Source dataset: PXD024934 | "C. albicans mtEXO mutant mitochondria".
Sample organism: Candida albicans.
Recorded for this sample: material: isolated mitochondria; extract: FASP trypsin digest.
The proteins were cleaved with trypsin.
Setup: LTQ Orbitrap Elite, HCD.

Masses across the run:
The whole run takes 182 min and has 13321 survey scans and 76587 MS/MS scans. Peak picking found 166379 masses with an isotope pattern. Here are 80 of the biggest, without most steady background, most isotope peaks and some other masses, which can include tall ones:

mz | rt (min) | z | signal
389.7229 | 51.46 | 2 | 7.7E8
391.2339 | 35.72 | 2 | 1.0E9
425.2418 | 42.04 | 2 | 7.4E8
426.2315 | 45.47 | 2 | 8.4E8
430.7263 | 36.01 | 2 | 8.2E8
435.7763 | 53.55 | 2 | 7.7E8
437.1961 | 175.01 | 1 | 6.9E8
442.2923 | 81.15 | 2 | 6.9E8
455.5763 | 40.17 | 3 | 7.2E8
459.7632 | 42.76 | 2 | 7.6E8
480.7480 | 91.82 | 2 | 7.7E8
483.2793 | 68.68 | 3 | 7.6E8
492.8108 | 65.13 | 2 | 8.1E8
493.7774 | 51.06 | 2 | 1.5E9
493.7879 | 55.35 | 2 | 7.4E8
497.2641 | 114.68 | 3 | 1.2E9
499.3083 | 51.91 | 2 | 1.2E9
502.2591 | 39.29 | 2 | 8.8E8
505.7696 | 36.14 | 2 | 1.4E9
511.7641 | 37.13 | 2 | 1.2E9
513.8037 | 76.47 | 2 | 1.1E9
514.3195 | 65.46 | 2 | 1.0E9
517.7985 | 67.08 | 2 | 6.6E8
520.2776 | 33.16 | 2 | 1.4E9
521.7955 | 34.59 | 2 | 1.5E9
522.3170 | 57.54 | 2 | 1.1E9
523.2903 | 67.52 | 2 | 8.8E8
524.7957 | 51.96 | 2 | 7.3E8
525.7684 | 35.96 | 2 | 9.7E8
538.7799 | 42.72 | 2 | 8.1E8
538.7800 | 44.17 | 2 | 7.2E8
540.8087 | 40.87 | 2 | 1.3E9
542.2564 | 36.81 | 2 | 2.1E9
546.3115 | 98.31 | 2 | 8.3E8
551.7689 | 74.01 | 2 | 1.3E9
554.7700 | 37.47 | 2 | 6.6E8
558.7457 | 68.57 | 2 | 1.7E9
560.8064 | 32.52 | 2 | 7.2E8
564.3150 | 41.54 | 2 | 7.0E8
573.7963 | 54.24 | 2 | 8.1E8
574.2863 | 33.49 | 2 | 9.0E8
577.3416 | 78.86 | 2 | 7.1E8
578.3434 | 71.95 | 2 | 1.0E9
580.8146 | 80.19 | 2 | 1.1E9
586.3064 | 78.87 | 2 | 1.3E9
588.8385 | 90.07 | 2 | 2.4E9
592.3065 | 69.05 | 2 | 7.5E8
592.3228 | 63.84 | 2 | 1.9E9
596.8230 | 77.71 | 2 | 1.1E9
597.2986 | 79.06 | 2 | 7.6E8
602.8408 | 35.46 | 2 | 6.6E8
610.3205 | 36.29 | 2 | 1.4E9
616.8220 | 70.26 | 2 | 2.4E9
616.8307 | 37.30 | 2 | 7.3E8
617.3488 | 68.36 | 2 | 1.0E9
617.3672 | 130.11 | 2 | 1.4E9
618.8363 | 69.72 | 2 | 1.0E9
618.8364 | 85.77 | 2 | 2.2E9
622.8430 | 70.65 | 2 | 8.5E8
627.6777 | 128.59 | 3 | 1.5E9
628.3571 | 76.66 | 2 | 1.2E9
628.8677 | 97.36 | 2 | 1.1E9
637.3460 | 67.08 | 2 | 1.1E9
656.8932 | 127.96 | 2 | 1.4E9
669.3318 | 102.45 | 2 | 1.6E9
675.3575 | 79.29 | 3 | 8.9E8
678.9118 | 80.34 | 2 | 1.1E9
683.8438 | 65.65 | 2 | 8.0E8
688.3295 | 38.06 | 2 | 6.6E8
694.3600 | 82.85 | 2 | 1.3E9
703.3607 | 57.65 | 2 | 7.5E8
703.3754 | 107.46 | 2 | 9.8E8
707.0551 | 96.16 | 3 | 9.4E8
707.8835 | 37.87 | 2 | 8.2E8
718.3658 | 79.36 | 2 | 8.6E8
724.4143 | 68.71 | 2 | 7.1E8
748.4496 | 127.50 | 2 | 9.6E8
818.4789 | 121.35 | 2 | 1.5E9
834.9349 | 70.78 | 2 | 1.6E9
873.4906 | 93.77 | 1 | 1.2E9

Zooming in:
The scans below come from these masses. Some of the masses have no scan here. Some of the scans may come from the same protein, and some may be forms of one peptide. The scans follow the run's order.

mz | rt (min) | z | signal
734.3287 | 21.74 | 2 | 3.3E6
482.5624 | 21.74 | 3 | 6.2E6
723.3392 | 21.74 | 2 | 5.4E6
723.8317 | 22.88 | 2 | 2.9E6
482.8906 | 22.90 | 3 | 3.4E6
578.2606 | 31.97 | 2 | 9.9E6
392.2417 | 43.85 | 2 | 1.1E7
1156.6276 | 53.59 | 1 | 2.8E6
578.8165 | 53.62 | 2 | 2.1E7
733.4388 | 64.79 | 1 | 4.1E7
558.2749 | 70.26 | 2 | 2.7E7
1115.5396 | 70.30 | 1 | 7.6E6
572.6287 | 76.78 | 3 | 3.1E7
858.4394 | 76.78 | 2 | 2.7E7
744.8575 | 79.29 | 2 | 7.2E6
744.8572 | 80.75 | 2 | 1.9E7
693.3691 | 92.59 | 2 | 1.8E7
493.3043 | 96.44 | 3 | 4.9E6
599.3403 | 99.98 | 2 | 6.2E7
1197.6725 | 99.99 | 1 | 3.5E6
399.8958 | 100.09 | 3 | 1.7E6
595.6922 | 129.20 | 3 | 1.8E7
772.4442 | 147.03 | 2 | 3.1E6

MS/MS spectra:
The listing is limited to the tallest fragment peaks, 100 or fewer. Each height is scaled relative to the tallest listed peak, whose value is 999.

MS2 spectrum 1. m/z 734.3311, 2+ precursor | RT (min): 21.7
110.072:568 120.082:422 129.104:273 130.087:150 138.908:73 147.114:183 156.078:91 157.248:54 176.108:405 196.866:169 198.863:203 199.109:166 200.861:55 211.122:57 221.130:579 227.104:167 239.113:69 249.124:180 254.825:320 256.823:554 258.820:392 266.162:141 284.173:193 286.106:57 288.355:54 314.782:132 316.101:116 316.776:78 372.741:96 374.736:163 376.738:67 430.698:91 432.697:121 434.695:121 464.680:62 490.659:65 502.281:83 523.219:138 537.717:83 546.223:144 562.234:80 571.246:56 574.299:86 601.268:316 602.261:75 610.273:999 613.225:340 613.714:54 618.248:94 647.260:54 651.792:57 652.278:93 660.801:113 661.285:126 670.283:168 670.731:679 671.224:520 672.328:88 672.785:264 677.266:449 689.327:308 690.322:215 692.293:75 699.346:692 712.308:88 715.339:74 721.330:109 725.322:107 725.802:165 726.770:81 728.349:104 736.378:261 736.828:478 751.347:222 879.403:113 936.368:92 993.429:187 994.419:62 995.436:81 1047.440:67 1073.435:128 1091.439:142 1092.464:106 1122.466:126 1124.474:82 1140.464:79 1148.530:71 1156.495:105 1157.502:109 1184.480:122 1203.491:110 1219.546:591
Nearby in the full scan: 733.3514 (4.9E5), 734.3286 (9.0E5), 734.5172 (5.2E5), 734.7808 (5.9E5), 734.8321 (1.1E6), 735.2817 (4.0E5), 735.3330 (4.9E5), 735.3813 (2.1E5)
Putative IDs: {"FTPENGGETQTHK and a sodium ion in place of a proton (+21.982 Da), position not fixed by the fragments": 0.90}
Source protein: Isocitrate dehydrogenase [NADP] (IDP1, A0A1D8PHH7)
Peaks accounted for:
  610.273 y11++
  1219.546 y11+
  221.130 a2+
  110.072 imm. H
  120.082 imm. F
  601.268 y11-H2O++
  129.104 y1-H2O+
  284.173 y2+
  993.429 y9+
  147.114 y1+
  249.124 b2+
  725.802 prec-NH3++
  130.087 y1-NH3+
  266.162 y2-H2O+
  1122.466 y10+
  661.285 b12++
  1184.480 b11+
  879.403 y8+
  660.801 y12++
  1157.502 a11+ M+1
  725.322 prec-H2O++
  1156.495 a11+
  652.278 b12-H2O++
  651.792 y12-H2O++
  571.246 b5-H2O+

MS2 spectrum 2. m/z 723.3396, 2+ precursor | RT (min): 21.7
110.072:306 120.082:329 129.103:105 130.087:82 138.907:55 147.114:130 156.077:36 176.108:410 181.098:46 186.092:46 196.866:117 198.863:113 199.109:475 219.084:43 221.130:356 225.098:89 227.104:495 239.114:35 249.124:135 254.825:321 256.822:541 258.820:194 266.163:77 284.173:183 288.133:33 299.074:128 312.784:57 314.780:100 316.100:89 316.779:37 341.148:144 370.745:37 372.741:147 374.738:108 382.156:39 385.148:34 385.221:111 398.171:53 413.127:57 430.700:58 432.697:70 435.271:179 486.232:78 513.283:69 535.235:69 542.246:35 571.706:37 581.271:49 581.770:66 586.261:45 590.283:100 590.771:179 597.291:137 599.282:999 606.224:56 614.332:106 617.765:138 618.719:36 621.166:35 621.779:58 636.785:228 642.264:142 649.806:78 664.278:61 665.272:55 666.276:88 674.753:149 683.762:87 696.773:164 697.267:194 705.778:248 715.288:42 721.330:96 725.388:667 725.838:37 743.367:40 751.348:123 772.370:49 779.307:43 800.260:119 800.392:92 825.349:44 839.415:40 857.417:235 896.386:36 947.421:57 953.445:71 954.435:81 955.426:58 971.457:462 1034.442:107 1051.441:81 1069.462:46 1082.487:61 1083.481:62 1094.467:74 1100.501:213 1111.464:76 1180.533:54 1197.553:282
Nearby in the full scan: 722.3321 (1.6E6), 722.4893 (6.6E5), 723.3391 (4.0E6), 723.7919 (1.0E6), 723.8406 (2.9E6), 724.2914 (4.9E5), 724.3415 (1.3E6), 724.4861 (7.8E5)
Relative to scan 1, this peptide measures about 21.98 Da lighter. Recurring here: scan 1's b2+, y1+ and y2+. Shifted by that mass, divided by the ion's charge: that scan's y8+ to 857.417, y9+ to 971.457, y10+ to 1100.501, y11+ to 1197.553, y11++ to 599.282.
Putative IDs: {"FTPENGGETQTHK": 0.99}
Source protein: Isocitrate dehydrogenase [NADP] (IDP1, A0A1D8PHH7)
Peaks accounted for:
  599.282 y11++
  971.457 y9+
  221.130 a2+
  120.082 imm. F
  110.072 imm. H
  1197.553 y11+
  857.417 y8+
  1100.501 y10+
  284.173 y2+
  590.771 y11-NH3++
  341.148 PEN internal
  249.124 b2+
  147.114 y1+
  385.221 y3+
  614.332 y5+
  129.103 y1-H2O+
  800.392 y7+
  130.087 y1-NH3+
  954.435 y9-NH3+
  486.232 y9++
  649.806 y12++
  266.163 y2-H2O+
  953.445 y9-H2O+
  513.283 y4+
  1083.481 y10-NH3+
  1082.487 y10-H2O+
  1180.533 y11-NH3+
  398.171 PENG internal
  743.367 y6+
  542.246 y10-NH3++

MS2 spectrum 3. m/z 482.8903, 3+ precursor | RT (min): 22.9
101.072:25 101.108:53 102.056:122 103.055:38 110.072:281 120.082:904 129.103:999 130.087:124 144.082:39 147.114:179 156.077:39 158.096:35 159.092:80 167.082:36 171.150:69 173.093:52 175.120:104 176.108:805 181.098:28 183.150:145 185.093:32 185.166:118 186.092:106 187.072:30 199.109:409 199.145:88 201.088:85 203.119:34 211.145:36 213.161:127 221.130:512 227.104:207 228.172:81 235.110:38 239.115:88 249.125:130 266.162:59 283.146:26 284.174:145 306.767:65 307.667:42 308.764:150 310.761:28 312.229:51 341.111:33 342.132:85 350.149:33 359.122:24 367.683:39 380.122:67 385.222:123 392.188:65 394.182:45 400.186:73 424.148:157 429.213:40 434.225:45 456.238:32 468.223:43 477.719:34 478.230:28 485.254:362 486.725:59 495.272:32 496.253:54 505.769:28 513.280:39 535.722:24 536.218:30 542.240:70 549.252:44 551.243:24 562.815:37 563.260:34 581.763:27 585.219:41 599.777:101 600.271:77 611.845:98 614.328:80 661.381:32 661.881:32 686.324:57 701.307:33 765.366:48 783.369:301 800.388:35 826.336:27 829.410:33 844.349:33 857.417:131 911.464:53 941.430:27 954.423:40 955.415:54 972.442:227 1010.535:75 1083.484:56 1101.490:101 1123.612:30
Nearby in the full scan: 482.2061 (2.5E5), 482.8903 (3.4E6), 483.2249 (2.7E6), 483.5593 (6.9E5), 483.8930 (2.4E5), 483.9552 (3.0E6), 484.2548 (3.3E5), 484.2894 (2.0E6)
Against scan 2, this peptide measures about 0.98 Da heavier. Recurring here: scan 2's b2+, y1+, y2+, y3+, y4+, y5+, y7+ and y8+. Shifted by that mass, divided by the ion's charge: scan 2's y9+ to 972.442, y9++ to 486.725, y10+ to 1101.490, y11++ to 599.777.
Putative IDs: {"FTPEN(+0.98)GGETQTHK": 0.99}
Source protein: Isocitrate dehydrogenase [NADP] (IDP1, A0A1D8PHH7)
Peaks accounted for:
  129.103 y1-H2O+
  120.082 imm. F
  221.130 a2+
  783.369 y7-NH3+
  110.072 imm. H
  972.442 y9+
  147.114 y1+
  284.174 y2+
  857.417 y8+
  249.125 b2+
  130.087 y1-NH3+
  385.222 y3+
  102.056 imm. E
  599.777 y11++
  1101.490 y10+
  342.132 PEN(+0.98) internal
  614.328 y5+
  400.186 y11+++
  542.240 y10-H2O++
  392.188 y7-NH3++
  266.162 y2-H2O+
  486.725 y9++
  1083.484 y10-H2O+
  496.253 y4-NH3+
  955.415 y9-NH3+
  101.108 imm. K
  468.223 TQTH internal
  307.667 y5++
  585.219 PEN(+0.98)GGE internal
  954.423 y9-H2O+
  429.213 y8++
  513.280 y4+
  800.388 y7+
  477.719 y9-H2O++
  495.272 y4-H2O+
  101.072 imm. Q
  551.243 y10++
  359.122 EN(+0.98)GG internal

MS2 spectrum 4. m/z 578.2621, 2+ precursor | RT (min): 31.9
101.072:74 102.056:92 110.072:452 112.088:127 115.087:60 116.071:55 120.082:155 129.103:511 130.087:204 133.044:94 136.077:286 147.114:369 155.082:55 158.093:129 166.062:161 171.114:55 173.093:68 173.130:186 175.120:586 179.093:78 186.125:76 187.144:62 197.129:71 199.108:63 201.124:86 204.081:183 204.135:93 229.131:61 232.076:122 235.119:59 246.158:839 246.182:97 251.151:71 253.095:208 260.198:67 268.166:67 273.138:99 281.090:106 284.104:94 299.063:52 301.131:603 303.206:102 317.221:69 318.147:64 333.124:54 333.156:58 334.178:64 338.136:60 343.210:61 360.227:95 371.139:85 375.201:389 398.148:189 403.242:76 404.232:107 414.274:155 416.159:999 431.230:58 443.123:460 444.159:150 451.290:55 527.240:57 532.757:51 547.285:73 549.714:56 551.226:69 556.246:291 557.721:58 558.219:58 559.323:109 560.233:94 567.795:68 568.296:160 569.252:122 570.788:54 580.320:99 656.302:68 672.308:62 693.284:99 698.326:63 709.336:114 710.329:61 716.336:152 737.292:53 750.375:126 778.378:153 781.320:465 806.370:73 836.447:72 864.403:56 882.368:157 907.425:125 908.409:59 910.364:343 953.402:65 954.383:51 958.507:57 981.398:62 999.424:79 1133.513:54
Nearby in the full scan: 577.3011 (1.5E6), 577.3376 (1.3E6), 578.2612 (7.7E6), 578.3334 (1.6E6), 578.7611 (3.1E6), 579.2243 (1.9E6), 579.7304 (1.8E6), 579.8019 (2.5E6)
Putative IDs: {"C(+57.02)ATITPDEAR with a sodium ion in place of a proton (+21.982 Da); the site is not settled": 0.90}
Source protein: Isocitrate dehydrogenase [NADP] (IDP1, A0A1D8PHH7)
Peaks accounted for:
  246.158 y2+
  175.120 y1+
  781.320 b7+
  375.201 y3+
  910.364 b8+
  204.081 a2+
  882.368 a8+
  158.093 y1-NH3+
  112.088 imm. R-NH3
  907.425 y8-NH3+
  232.076 b2+
  569.252 prec-H2O++
  693.284 y6-NH3+
  133.044 a1+
  102.056 imm. E
  806.370 y7-NH3+
  953.402 a9+
  981.398 b9+
  229.131 y2-NH3+
  333.124 b3+

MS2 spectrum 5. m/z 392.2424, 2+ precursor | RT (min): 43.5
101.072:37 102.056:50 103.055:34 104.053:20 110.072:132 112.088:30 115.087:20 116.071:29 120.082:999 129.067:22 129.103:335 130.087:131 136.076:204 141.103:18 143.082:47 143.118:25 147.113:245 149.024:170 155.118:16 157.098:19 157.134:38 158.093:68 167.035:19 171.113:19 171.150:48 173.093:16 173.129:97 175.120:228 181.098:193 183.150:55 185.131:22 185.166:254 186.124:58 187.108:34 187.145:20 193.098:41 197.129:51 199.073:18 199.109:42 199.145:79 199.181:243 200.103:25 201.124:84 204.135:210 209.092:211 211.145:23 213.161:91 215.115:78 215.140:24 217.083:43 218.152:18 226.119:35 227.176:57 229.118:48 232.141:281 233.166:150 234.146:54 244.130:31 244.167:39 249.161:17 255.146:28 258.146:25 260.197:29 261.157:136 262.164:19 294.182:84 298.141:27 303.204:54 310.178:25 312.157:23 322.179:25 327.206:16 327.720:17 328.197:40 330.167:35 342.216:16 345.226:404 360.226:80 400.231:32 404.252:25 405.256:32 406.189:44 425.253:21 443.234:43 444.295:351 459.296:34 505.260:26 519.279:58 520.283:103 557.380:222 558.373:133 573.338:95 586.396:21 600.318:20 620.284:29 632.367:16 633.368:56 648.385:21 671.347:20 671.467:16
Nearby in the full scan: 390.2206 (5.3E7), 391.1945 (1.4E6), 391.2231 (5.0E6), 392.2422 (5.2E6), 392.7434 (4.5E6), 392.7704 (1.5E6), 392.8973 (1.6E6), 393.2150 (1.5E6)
Putative IDs: {"EPIVIGR": 0.98}
Source protein: Isocitrate dehydrogenase [NADP] (IDP1, A0A1D8PHH7)
Peaks accounted for:
  345.226 y3+
  444.295 y4+
  232.141 y2+
  175.120 y1+
  557.380 y5+
  209.092 b2-H2O+
  215.115 y2-NH3+
  158.093 y1-NH3+
  102.056 a1+
  199.109 a2+
  328.197 y3-NH3+
  112.088 imm. R-NH3
  322.179 b3-H2O+
  327.720 y6++

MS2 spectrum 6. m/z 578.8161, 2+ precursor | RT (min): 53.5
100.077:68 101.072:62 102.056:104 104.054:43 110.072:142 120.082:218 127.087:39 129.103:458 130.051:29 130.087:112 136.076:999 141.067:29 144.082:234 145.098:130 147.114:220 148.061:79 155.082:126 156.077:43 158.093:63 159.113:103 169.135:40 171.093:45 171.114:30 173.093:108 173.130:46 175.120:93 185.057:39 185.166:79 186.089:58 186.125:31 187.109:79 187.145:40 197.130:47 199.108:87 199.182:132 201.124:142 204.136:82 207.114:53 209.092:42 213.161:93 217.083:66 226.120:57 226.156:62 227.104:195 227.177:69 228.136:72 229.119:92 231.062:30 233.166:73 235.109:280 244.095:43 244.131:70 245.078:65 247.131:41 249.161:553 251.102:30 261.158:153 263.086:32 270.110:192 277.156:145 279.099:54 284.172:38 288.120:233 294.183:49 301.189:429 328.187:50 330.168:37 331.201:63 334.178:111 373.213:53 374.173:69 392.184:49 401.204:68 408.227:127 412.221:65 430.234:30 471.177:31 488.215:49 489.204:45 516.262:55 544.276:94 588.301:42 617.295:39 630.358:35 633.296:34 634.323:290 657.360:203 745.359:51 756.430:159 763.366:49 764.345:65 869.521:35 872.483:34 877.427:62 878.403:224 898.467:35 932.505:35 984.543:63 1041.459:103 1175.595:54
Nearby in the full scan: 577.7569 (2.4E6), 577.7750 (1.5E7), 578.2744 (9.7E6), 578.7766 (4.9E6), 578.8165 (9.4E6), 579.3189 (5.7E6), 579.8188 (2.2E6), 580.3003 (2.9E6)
Putative IDs: {"ATDLVINEPGK": 0.99}
Source protein: Isocitrate dehydrogenase [NADP] (IDP1, A0A1D8PHH7)
Peaks accounted for:
  129.103 y1-H2O+
  301.189 y3+
  288.120 b3+
  147.114 y1+
  657.360 y6+
  270.110 b3-H2O+
  756.430 y7+
  145.098 a2+
  155.082 b2-H2O+
  130.087 y1-NH3+
  173.093 b2+
  102.056 imm. E
  544.276 y5+
  204.136 y2+
  187.109 y2-NH3+
  401.204 b4+
  412.221 y4-H2O+
  984.543 y9+
  373.213 a4+
  328.187 DLV internal
  330.168 TDL internal
  869.521 y8+
  186.125 y2-H2O+
  430.234 y4+
Likely interfering peptide: IYDEPEFNK (2+, m/z 577.77): y2+ 261.158, b2+ 277.156, b3+ 392.184, y3+ 408.227, y5+ 634.323, y6+ 763.366, y8+ 1041.459

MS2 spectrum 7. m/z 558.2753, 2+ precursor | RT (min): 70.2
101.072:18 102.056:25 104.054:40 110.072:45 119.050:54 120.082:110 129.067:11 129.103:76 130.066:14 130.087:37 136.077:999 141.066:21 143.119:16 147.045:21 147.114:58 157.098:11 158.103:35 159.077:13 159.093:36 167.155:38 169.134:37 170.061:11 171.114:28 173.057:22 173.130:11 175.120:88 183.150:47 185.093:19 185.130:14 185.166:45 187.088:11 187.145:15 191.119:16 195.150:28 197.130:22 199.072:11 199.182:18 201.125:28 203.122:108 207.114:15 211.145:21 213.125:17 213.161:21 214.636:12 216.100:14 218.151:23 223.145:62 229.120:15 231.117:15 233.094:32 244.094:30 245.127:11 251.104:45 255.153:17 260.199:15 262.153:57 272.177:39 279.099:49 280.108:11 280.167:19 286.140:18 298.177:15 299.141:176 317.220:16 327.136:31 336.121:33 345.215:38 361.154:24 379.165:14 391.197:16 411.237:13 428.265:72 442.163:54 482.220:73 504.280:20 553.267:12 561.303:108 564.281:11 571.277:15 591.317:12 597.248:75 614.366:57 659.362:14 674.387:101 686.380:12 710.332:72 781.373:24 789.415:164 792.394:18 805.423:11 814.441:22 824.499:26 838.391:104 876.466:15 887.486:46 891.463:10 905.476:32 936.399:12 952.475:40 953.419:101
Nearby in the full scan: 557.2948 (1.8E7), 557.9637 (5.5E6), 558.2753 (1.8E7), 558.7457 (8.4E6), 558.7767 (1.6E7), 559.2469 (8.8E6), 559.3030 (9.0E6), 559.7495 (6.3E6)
Putative IDs: {"YYDLGIESR": 0.99}
Source protein: Isocitrate dehydrogenase [NADP] (IDP1, A0A1D8PHH7)
Peaks accounted for:
  136.077 imm. Y
  299.141 a2+
  789.415 y7+
  561.303 y5+
  674.387 y6+
  175.120 y1+
  262.153 y2+
  442.163 b3+
  952.475 y8+
  327.136 b2+
  201.125 DL-CO internal
  171.114 LG internal
  102.056 imm. E
  504.280 y4+
  286.140 DLG internal
  143.119 LG-CO internal
  391.197 y3+
  229.120 DL internal
  245.127 y2-NH3+
Likely interfering peptide: YDGALDC(+57.02)FR (2+, m/z 558.75): b2+ 279.099, b3+ 336.121, y3+ 482.220, y4+ 597.248, y5+ 710.332, y6+ 781.373, y7+ 838.391, y8+ 953.419

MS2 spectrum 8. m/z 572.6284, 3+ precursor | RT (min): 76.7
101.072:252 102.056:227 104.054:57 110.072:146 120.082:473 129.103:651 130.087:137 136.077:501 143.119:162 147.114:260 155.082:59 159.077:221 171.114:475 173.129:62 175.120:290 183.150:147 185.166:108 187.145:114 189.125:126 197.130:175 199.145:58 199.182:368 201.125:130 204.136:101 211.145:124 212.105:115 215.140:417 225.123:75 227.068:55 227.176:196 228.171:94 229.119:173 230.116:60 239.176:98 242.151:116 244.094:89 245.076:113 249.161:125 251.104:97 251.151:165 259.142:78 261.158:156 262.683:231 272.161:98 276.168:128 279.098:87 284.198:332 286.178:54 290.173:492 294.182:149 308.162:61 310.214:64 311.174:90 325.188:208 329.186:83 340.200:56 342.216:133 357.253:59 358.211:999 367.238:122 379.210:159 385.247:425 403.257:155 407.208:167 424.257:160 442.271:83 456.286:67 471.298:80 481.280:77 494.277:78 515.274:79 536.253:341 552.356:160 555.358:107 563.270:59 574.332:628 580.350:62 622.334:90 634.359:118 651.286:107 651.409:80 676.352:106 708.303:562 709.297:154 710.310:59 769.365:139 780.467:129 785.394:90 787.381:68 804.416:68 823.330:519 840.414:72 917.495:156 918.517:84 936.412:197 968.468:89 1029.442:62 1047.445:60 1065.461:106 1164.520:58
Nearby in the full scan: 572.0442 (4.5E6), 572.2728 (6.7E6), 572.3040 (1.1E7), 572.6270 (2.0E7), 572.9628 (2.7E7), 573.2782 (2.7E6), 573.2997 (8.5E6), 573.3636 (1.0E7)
Putative IDs: {"VKNPIVELDGDEMTR": 0.99}
Source protein: Isocitrate dehydrogenase [NADP] (IDP1, A0A1D8PHH7)
Peaks accounted for:
  708.303 y6+
  823.330 y7+
  536.253 y4+
  175.120 y1+
  102.056 imm. E
  325.188 b3-NH3+
  936.412 y8+
  407.208 y3+
  424.257 NPIV internal
  552.356 b5+
  342.216 b3+
  780.467 b7+
  276.168 y2+
  211.145 b2-NH3+
  651.286 y5+
  1065.461 y9+
  228.171 b2+
  259.142 y2-NH3+
  310.214 PIV internal
  1047.445 y9-H2O+
  1164.520 y10+
  104.054 imm. M
  340.200 KNP internal

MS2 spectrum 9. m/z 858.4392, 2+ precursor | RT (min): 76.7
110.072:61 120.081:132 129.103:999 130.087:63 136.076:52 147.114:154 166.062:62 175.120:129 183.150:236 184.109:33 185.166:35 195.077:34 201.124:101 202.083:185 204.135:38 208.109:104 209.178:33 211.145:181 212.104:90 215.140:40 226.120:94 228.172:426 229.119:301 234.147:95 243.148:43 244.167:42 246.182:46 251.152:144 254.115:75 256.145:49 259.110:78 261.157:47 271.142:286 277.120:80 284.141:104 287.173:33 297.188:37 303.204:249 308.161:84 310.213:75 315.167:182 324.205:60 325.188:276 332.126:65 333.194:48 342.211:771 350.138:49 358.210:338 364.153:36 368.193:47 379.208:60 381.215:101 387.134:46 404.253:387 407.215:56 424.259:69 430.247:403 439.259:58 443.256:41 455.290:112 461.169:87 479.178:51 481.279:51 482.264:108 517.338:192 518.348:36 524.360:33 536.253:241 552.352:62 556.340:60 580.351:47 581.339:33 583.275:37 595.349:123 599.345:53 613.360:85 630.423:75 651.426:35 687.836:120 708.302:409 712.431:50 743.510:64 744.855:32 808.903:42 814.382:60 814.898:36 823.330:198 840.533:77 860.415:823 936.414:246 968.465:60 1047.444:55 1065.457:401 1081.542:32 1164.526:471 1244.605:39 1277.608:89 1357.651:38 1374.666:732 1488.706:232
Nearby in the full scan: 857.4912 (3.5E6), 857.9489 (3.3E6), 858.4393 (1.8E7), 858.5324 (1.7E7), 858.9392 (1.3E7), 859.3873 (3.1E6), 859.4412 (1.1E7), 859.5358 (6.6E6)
Same neutral mass as scan 8, in a different charge state and at about the same time. The peaks in common include scan 8's b5+, y1+, y4+, y6+, y7+, y8+, y9+ and y10+.
Putative IDs: {"VKNPIVELDGDEMTR": 0.99}
Source protein: Isocitrate dehydrogenase [NADP] (IDP1, A0A1D8PHH7)
Peaks accounted for:
  342.211 b3+
  1374.666 y12+
  1164.526 y10+
  228.172 b2+
  708.302 y6+
  1065.457 y9+
  325.188 b3-NH3+
  936.414 y8+
  536.253 y4+
  1488.706 y13+
  823.330 y7+
  211.145 b2-NH3+
  175.120 y1+
  687.836 y12++
  455.290 IVEL internal
  1277.608 y11+
  310.213 PIV internal
  424.259 NPIV internal
  552.352 b5+
  324.205 b3-H2O+
  439.259 PIVE internal
  1047.444 y9-H2O+
  808.903 y14++
  651.426 b6+
  524.360 a5+
  744.855 y13++

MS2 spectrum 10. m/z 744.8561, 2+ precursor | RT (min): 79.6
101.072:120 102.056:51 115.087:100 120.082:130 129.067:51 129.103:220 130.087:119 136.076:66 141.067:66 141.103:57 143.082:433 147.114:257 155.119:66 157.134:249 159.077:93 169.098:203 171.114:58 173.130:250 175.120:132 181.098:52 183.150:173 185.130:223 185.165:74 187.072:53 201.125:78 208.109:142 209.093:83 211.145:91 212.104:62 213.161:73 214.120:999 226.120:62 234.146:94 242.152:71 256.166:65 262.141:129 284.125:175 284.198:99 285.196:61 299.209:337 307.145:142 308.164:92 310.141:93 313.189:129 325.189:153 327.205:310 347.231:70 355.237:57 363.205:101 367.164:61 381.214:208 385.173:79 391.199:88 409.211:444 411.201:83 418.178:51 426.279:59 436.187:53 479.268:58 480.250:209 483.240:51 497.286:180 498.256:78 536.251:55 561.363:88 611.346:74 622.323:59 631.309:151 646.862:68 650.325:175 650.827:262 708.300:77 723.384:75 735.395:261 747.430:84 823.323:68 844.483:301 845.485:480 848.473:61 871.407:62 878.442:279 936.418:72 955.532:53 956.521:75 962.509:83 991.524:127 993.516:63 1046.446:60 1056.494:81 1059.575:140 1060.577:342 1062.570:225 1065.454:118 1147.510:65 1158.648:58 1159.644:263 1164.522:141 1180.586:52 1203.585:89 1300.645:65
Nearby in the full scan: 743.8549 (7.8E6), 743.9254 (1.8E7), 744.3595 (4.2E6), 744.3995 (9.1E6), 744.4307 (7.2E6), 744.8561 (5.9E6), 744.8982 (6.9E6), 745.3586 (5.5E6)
Against scan 8, the neutral mass is about 227.17 Da lighter. Shared peaks include that scan's y1+, y4+, y6+, y7+, y8+, y9+ and y10+. Moved by the same mass: scan 8's b5+ to 325.189 (b3+ here).
Putative IDs: {"NPIVELDGDEMTR": 0.90}
Source protein: Isocitrate dehydrogenase [NADP] (IDP1, A0A1D8PHH7)
Peaks accounted for:
  325.189 b3+
  1164.522 y10+
  175.120 y1+
  1065.454 y9+
  308.164 b3-NH3+
  708.300 y6+
  936.418 y8+
  823.323 y7+
  1147.510 y10-NH3+
  212.104 b2+
  536.251 y4+
  102.056 imm. E

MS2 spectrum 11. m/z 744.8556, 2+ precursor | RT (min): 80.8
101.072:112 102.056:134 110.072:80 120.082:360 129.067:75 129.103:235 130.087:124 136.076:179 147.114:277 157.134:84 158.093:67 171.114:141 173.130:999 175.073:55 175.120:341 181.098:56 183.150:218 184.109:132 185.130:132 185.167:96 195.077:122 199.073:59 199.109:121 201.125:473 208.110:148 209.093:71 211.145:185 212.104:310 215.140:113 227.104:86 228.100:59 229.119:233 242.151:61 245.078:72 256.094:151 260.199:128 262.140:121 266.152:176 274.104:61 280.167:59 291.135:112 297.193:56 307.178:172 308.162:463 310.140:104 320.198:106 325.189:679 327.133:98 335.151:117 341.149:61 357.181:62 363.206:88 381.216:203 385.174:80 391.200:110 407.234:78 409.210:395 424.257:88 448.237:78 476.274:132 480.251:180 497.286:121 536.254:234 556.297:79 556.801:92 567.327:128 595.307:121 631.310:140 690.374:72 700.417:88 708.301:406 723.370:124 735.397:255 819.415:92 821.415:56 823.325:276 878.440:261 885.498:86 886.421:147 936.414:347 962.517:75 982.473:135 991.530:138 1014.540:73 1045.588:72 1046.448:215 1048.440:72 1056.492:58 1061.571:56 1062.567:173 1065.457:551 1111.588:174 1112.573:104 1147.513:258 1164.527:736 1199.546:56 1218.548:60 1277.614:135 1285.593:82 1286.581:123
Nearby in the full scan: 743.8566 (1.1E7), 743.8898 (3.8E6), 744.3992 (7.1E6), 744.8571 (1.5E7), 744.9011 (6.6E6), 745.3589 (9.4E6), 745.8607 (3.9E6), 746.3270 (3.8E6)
Same precursor as scan 10. The peaks in common include scan 10's b3+, y1+, y4+, y6+, y7+, y8+, y9+ and y10+.
Putative IDs: {"NPIVELDGDEMTR": 0.99}
Source protein: Isocitrate dehydrogenase [NADP] (IDP1, A0A1D8PHH7)
Peaks accounted for:
  1164.527 y10+
  325.189 b3+
  1065.457 y9+
  308.162 b3-NH3+
  708.301 y6+
  936.414 y8+
  175.120 y1+
  212.104 b2+
  823.325 y7+
  536.254 y4+
  307.178 b3-H2O+
  1277.614 y11+
  102.056 imm. E
  184.109 a2+
  195.077 b2-NH3+
  424.257 b4+
  407.234 b4-NH3+
  1048.440 y9-NH3+
  158.093 y1-NH3+
  821.415 b8-NH3+
  297.193 a3+
Likely interfering peptide: SLSSEYEDVSELK (2+, m/z 743.36): y1+ 147.114, b2+ 201.125, y2+ 260.199, y4+ 476.274, y6+ 690.374, y7+ 819.415, y8+ 982.473, y11+ 1285.593

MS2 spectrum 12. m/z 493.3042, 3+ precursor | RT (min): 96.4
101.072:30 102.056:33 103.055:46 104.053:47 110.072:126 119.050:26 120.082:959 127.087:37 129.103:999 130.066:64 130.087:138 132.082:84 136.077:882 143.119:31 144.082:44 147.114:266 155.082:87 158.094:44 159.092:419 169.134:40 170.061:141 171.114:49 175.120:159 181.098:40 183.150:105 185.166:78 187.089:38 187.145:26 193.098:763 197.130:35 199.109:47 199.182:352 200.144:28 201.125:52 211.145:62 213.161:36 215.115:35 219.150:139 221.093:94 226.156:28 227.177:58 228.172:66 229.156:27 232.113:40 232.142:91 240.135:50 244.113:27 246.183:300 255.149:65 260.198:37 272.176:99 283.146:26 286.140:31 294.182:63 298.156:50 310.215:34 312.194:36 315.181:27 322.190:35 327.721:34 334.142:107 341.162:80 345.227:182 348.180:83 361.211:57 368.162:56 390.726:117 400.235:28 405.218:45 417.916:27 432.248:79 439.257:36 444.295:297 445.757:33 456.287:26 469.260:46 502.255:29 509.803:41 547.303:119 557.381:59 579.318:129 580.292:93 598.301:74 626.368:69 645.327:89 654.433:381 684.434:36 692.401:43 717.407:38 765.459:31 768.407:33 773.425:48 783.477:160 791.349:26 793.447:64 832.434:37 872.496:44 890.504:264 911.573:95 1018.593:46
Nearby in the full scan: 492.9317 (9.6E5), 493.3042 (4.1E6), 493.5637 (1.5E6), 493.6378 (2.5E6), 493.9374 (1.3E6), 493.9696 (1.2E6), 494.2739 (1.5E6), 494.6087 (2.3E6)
Against scan 5, this peptide measures about 694.42 Da heavier. Recurring here: that scan's y1+, y2+, y3+, y4+, y5+ and y6++.
Putative IDs: {"LIPGWKEPIVIGR": 0.99}
Source protein: Isocitrate dehydrogenase [NADP] (IDP1, A0A1D8PHH7)
Peaks accounted for:
  159.092 imm. W
  654.433 y6+
  199.182 a2+
  444.295 y4+
  345.227 y3+
  783.477 y7+
  175.120 y1+
  911.573 y8+
  232.142 y2+
  341.162 PGW internal
  598.301 PGWKE internal
  626.368 y11++
  557.381 y5+
  227.177 b2+
  469.260 PGWK internal
  158.094 y1-NH3+
  439.257 EPIV internal
  215.115 y2-NH3+
  327.721 y6++
  310.215 PIV internal
  102.056 imm. E
  765.459 y7-H2O+
  417.916 y11+++
  456.287 y8++

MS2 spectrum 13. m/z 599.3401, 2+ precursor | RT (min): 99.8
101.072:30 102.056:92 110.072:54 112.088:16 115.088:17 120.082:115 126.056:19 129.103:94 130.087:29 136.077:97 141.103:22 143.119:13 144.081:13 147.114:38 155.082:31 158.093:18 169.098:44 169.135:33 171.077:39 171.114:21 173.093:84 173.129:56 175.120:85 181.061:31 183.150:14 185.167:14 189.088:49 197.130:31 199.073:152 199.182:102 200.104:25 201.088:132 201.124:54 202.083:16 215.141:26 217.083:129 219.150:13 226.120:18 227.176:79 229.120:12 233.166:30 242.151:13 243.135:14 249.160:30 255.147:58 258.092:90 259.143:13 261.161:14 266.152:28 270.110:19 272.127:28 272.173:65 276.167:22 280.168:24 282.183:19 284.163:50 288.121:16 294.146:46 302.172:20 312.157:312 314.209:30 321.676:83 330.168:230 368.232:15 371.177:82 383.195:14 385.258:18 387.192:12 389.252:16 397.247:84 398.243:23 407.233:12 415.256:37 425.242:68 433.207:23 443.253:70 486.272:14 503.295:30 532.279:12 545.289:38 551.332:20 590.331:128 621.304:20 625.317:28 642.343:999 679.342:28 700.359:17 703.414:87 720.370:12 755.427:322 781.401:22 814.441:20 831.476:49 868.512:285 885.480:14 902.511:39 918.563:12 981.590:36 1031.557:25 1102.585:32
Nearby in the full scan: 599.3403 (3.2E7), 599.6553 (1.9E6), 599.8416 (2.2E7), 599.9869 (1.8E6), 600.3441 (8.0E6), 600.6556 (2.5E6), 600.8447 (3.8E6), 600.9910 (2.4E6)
Putative IDs: {"ESIIIPC(+57.02)IPR": 0.99}
Source protein: Isocitrate dehydrogenase [NADP] (IDP1, A0A1D8PHH7)
Peaks accounted for:
  642.343 y5+
  755.427 y6+
  312.157 b3-H2O+
  868.512 y7+
  330.168 b3+
  199.073 b2-H2O+
  217.083 b2+
  590.331 prec-H2O++
  199.182 II-CO internal
  102.056 a1+
  258.092 PC(+57.02) internal
  175.120 y1+
  321.676 y5++
  371.177 IPC(+57.02) internal
  227.176 II internal
  443.253 b4+
  425.242 b4-H2O+
  272.173 y2+
  255.147 y2-NH3+
  173.129 SI-CO internal
  201.124 SI internal
  189.088 a2+
  545.289 y4+
  415.256 a4+
  981.590 y8+
  314.209 SII internal
  625.317 y5-NH3+
  302.172 a3+
  385.258 y3+
  158.093 y1-NH3+
  112.088 imm. R-NH3
  368.232 y3-NH3+

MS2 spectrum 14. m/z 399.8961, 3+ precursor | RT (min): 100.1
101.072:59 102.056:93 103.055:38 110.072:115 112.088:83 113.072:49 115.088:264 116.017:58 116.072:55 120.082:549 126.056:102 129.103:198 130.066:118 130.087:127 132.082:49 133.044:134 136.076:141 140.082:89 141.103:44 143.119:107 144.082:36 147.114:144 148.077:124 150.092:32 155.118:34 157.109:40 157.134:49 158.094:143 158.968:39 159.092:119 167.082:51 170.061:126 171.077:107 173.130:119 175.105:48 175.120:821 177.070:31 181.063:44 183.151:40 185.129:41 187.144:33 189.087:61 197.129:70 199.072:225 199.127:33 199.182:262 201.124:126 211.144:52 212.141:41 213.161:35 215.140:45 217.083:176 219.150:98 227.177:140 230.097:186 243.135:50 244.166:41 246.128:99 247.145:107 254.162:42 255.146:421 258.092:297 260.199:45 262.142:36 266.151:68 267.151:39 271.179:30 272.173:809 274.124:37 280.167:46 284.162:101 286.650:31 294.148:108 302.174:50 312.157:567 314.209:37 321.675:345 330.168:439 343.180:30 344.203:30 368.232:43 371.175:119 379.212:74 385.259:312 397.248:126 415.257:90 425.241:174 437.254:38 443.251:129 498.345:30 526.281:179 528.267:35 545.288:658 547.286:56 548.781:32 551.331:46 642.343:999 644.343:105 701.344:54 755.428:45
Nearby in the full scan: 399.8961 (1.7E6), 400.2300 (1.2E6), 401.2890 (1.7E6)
The same neutral mass as scan 13, at another charge and at about the same time. Shared peaks include that scan's b4+, y1+, y2+, y3+, y4+, y5+, y5++ and y6+.
Putative IDs: {"ESIIIPC(+57.02)IPR": 0.99}
Source protein: Isocitrate dehydrogenase [NADP] (IDP1, A0A1D8PHH7)
Peaks accounted for:
  642.343 y5+
  175.120 y1+
  272.173 y2+
  545.288 y4+
  312.157 b3-H2O+
  330.168 b3+
  255.146 y2-NH3+
  321.675 y5++
  385.259 y3+
  258.092 PC(+57.02) internal
  199.182 II-CO internal
  199.072 b2-H2O+
  230.097 PC(+57.02)-CO internal
  217.083 b2+
  425.241 b4-H2O+
  158.094 y1-NH3+
  227.177 II internal
  133.044 imm. C(cam)
  443.251 b4+
  201.124 SI internal
  173.130 SI-CO internal
  371.175 IPC(+57.02) internal
  246.128 C(+57.02)I-CO internal
  102.056 a1+
  415.257 a4+
  112.088 imm. R-NH3
  189.087 a2+
  211.144 IP internal
  302.174 a3+
  755.428 y6+
  368.232 y3-NH3+
  254.162 y2-H2O+
  183.151 IP-CO internal
  157.109 y1-H2O+
  274.124 C(+57.02)I internal
  314.209 SII internal
  528.267 y4-NH3+

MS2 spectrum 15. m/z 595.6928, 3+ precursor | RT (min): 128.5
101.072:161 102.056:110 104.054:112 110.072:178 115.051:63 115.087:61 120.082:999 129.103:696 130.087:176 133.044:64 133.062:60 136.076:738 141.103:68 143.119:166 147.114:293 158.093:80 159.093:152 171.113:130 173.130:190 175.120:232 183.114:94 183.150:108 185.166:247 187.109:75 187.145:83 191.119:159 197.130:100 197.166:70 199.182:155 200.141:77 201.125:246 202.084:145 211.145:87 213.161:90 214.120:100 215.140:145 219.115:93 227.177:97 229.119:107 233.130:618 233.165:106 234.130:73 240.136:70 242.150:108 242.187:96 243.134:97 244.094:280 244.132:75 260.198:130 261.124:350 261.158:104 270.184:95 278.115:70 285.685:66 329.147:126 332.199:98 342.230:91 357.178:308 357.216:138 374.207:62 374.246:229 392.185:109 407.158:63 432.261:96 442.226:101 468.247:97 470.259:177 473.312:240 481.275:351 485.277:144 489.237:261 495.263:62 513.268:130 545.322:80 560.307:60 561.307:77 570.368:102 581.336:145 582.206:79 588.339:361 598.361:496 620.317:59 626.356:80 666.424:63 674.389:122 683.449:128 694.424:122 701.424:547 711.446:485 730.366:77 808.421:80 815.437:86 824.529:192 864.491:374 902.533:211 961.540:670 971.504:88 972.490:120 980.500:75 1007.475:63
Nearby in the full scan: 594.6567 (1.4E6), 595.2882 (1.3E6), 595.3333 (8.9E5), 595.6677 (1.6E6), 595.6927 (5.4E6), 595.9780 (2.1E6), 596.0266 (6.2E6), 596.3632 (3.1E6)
Putative IDs: {"IKDQLILPYLDVNLK": 0.99}
Source protein: Isocitrate dehydrogenase [NADP] (IDP1, A0A1D8PHH7)
Peaks accounted for:
  136.076 imm. Y
  129.103 y1-H2O+
  961.540 y8+
  701.424 y6+
  598.361 b5+
  711.446 b6+
  864.491 y7+
  588.339 y5+
  481.275 y8++
  357.178 DQL internal
  147.114 y1+
  489.237 PYLD internal
  473.312 y4+
  374.246 y3+
  824.529 b7+
  130.087 y1-NH3+
  101.072 imm. Q
  581.336 b5-NH3+
  485.277 b4+
  357.216 b3+
  260.198 y2+
  683.449 a6+
  329.147 DVN internal
  694.424 b6-NH3+
  392.185 YLD internal
  570.368 a5+
  468.247 b4-NH3+
  242.187 b2+

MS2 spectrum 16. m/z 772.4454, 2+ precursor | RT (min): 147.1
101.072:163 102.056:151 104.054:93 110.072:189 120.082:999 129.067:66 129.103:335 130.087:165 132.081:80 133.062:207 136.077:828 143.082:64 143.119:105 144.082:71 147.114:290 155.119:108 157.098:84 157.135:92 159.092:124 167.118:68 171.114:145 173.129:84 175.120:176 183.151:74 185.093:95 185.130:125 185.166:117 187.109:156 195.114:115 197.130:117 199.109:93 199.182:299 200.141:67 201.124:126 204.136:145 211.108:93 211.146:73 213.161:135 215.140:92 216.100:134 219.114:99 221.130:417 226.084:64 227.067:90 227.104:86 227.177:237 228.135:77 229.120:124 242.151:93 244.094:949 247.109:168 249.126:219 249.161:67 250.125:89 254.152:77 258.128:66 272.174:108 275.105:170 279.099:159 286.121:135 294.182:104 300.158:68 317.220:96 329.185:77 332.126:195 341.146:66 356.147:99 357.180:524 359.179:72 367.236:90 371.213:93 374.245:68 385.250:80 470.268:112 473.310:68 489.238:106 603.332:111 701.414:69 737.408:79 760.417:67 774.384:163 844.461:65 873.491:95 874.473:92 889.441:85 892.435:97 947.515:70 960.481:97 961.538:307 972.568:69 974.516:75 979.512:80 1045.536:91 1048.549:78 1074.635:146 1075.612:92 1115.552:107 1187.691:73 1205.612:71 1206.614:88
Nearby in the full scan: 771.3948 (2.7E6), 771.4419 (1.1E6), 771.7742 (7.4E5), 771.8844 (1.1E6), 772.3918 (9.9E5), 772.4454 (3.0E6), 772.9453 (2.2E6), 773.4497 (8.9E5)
Compared with scan 15, the neutral mass is about 241.18 Da lighter. Recurring here: that scan's y1+, y3+, y4+, y6+ and y8+. Shifted by that mass: scan 15's b4+ to 244.094 (b2+ here), b5+ to 357.180 (b3+ here), b6+ to 470.268 (b4+ here).
Putative IDs: {"DQLILPYLDVNLK": 0.99}
Source protein: Isocitrate dehydrogenase [NADP] (IDP1, A0A1D8PHH7)
Peaks accounted for:
  244.094 b2+
  136.077 imm. Y
  357.180 b3+
  129.103 y1-H2O+
  961.538 y8+
  147.114 y1+
  130.087 y1-NH3+
  101.072 imm. Q
  1074.635 y9+
  216.100 a2+
  470.268 b4+
  489.238 PYLD internal
  227.067 b2-NH3+
  329.185 a3+
  1187.691 y10+
  701.414 y6+
  374.245 y3+
  473.310 y4+
  226.084 b2-H2O+

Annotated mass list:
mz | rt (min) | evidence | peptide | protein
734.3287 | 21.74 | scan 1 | FTPENGGETQTHK + a sodium ion in place of a proton (+21.982 Da) (site open) | IDP1
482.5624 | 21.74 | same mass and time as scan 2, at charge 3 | FTPENGGETQTHK | IDP1
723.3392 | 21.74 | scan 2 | FTPENGGETQTHK | IDP1
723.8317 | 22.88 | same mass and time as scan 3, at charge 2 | FTPEN(+0.98)GGETQTHK | IDP1
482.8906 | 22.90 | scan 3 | FTPEN(+0.98)GGETQTHK | IDP1
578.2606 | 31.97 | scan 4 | C(+57.02)ATITPDEAR, carrying a sodium ion in place of a proton (+21.982 Da) at an undetermined site | IDP1
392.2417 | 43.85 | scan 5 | EPIVIGR | IDP1
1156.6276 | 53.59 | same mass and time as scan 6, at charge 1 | ATDLVINEPGK | IDP1
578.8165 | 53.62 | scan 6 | ATDLVINEPGK | IDP1
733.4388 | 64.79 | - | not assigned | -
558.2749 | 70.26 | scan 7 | YYDLGIESR | IDP1
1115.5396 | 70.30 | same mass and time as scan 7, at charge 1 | YYDLGIESR | IDP1
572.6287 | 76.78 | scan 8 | VKNPIVELDGDEMTR | IDP1
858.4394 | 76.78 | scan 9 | VKNPIVELDGDEMTR | IDP1
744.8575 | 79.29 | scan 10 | NPIVELDGDEMTR | IDP1
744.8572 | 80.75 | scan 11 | NPIVELDGDEMTR | IDP1
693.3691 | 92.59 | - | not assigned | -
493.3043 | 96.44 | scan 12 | LIPGWKEPIVIGR | IDP1
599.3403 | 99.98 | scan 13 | ESIIIPC(+57.02)IPR | IDP1
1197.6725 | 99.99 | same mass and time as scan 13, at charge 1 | ESIIIPC(+57.02)IPR | IDP1
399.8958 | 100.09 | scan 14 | ESIIIPC(+57.02)IPR | IDP1
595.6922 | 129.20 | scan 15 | IKDQLILPYLDVNLK | IDP1
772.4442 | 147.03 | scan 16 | DQLILPYLDVNLK | IDP1

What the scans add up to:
- Scans 1, 2, 3, 4, 5, 6, 7, 8, 9, 10, 11, 12, 13, 14, 15 and 16: 11 peptides of Isocitrate dehydrogenase [NADP] (IDP1, A0A1D8PHH7). These scans cover residues 35-49, 55-78, 102-111, 139-161, 170-180 and 185-197 of its 433 residues.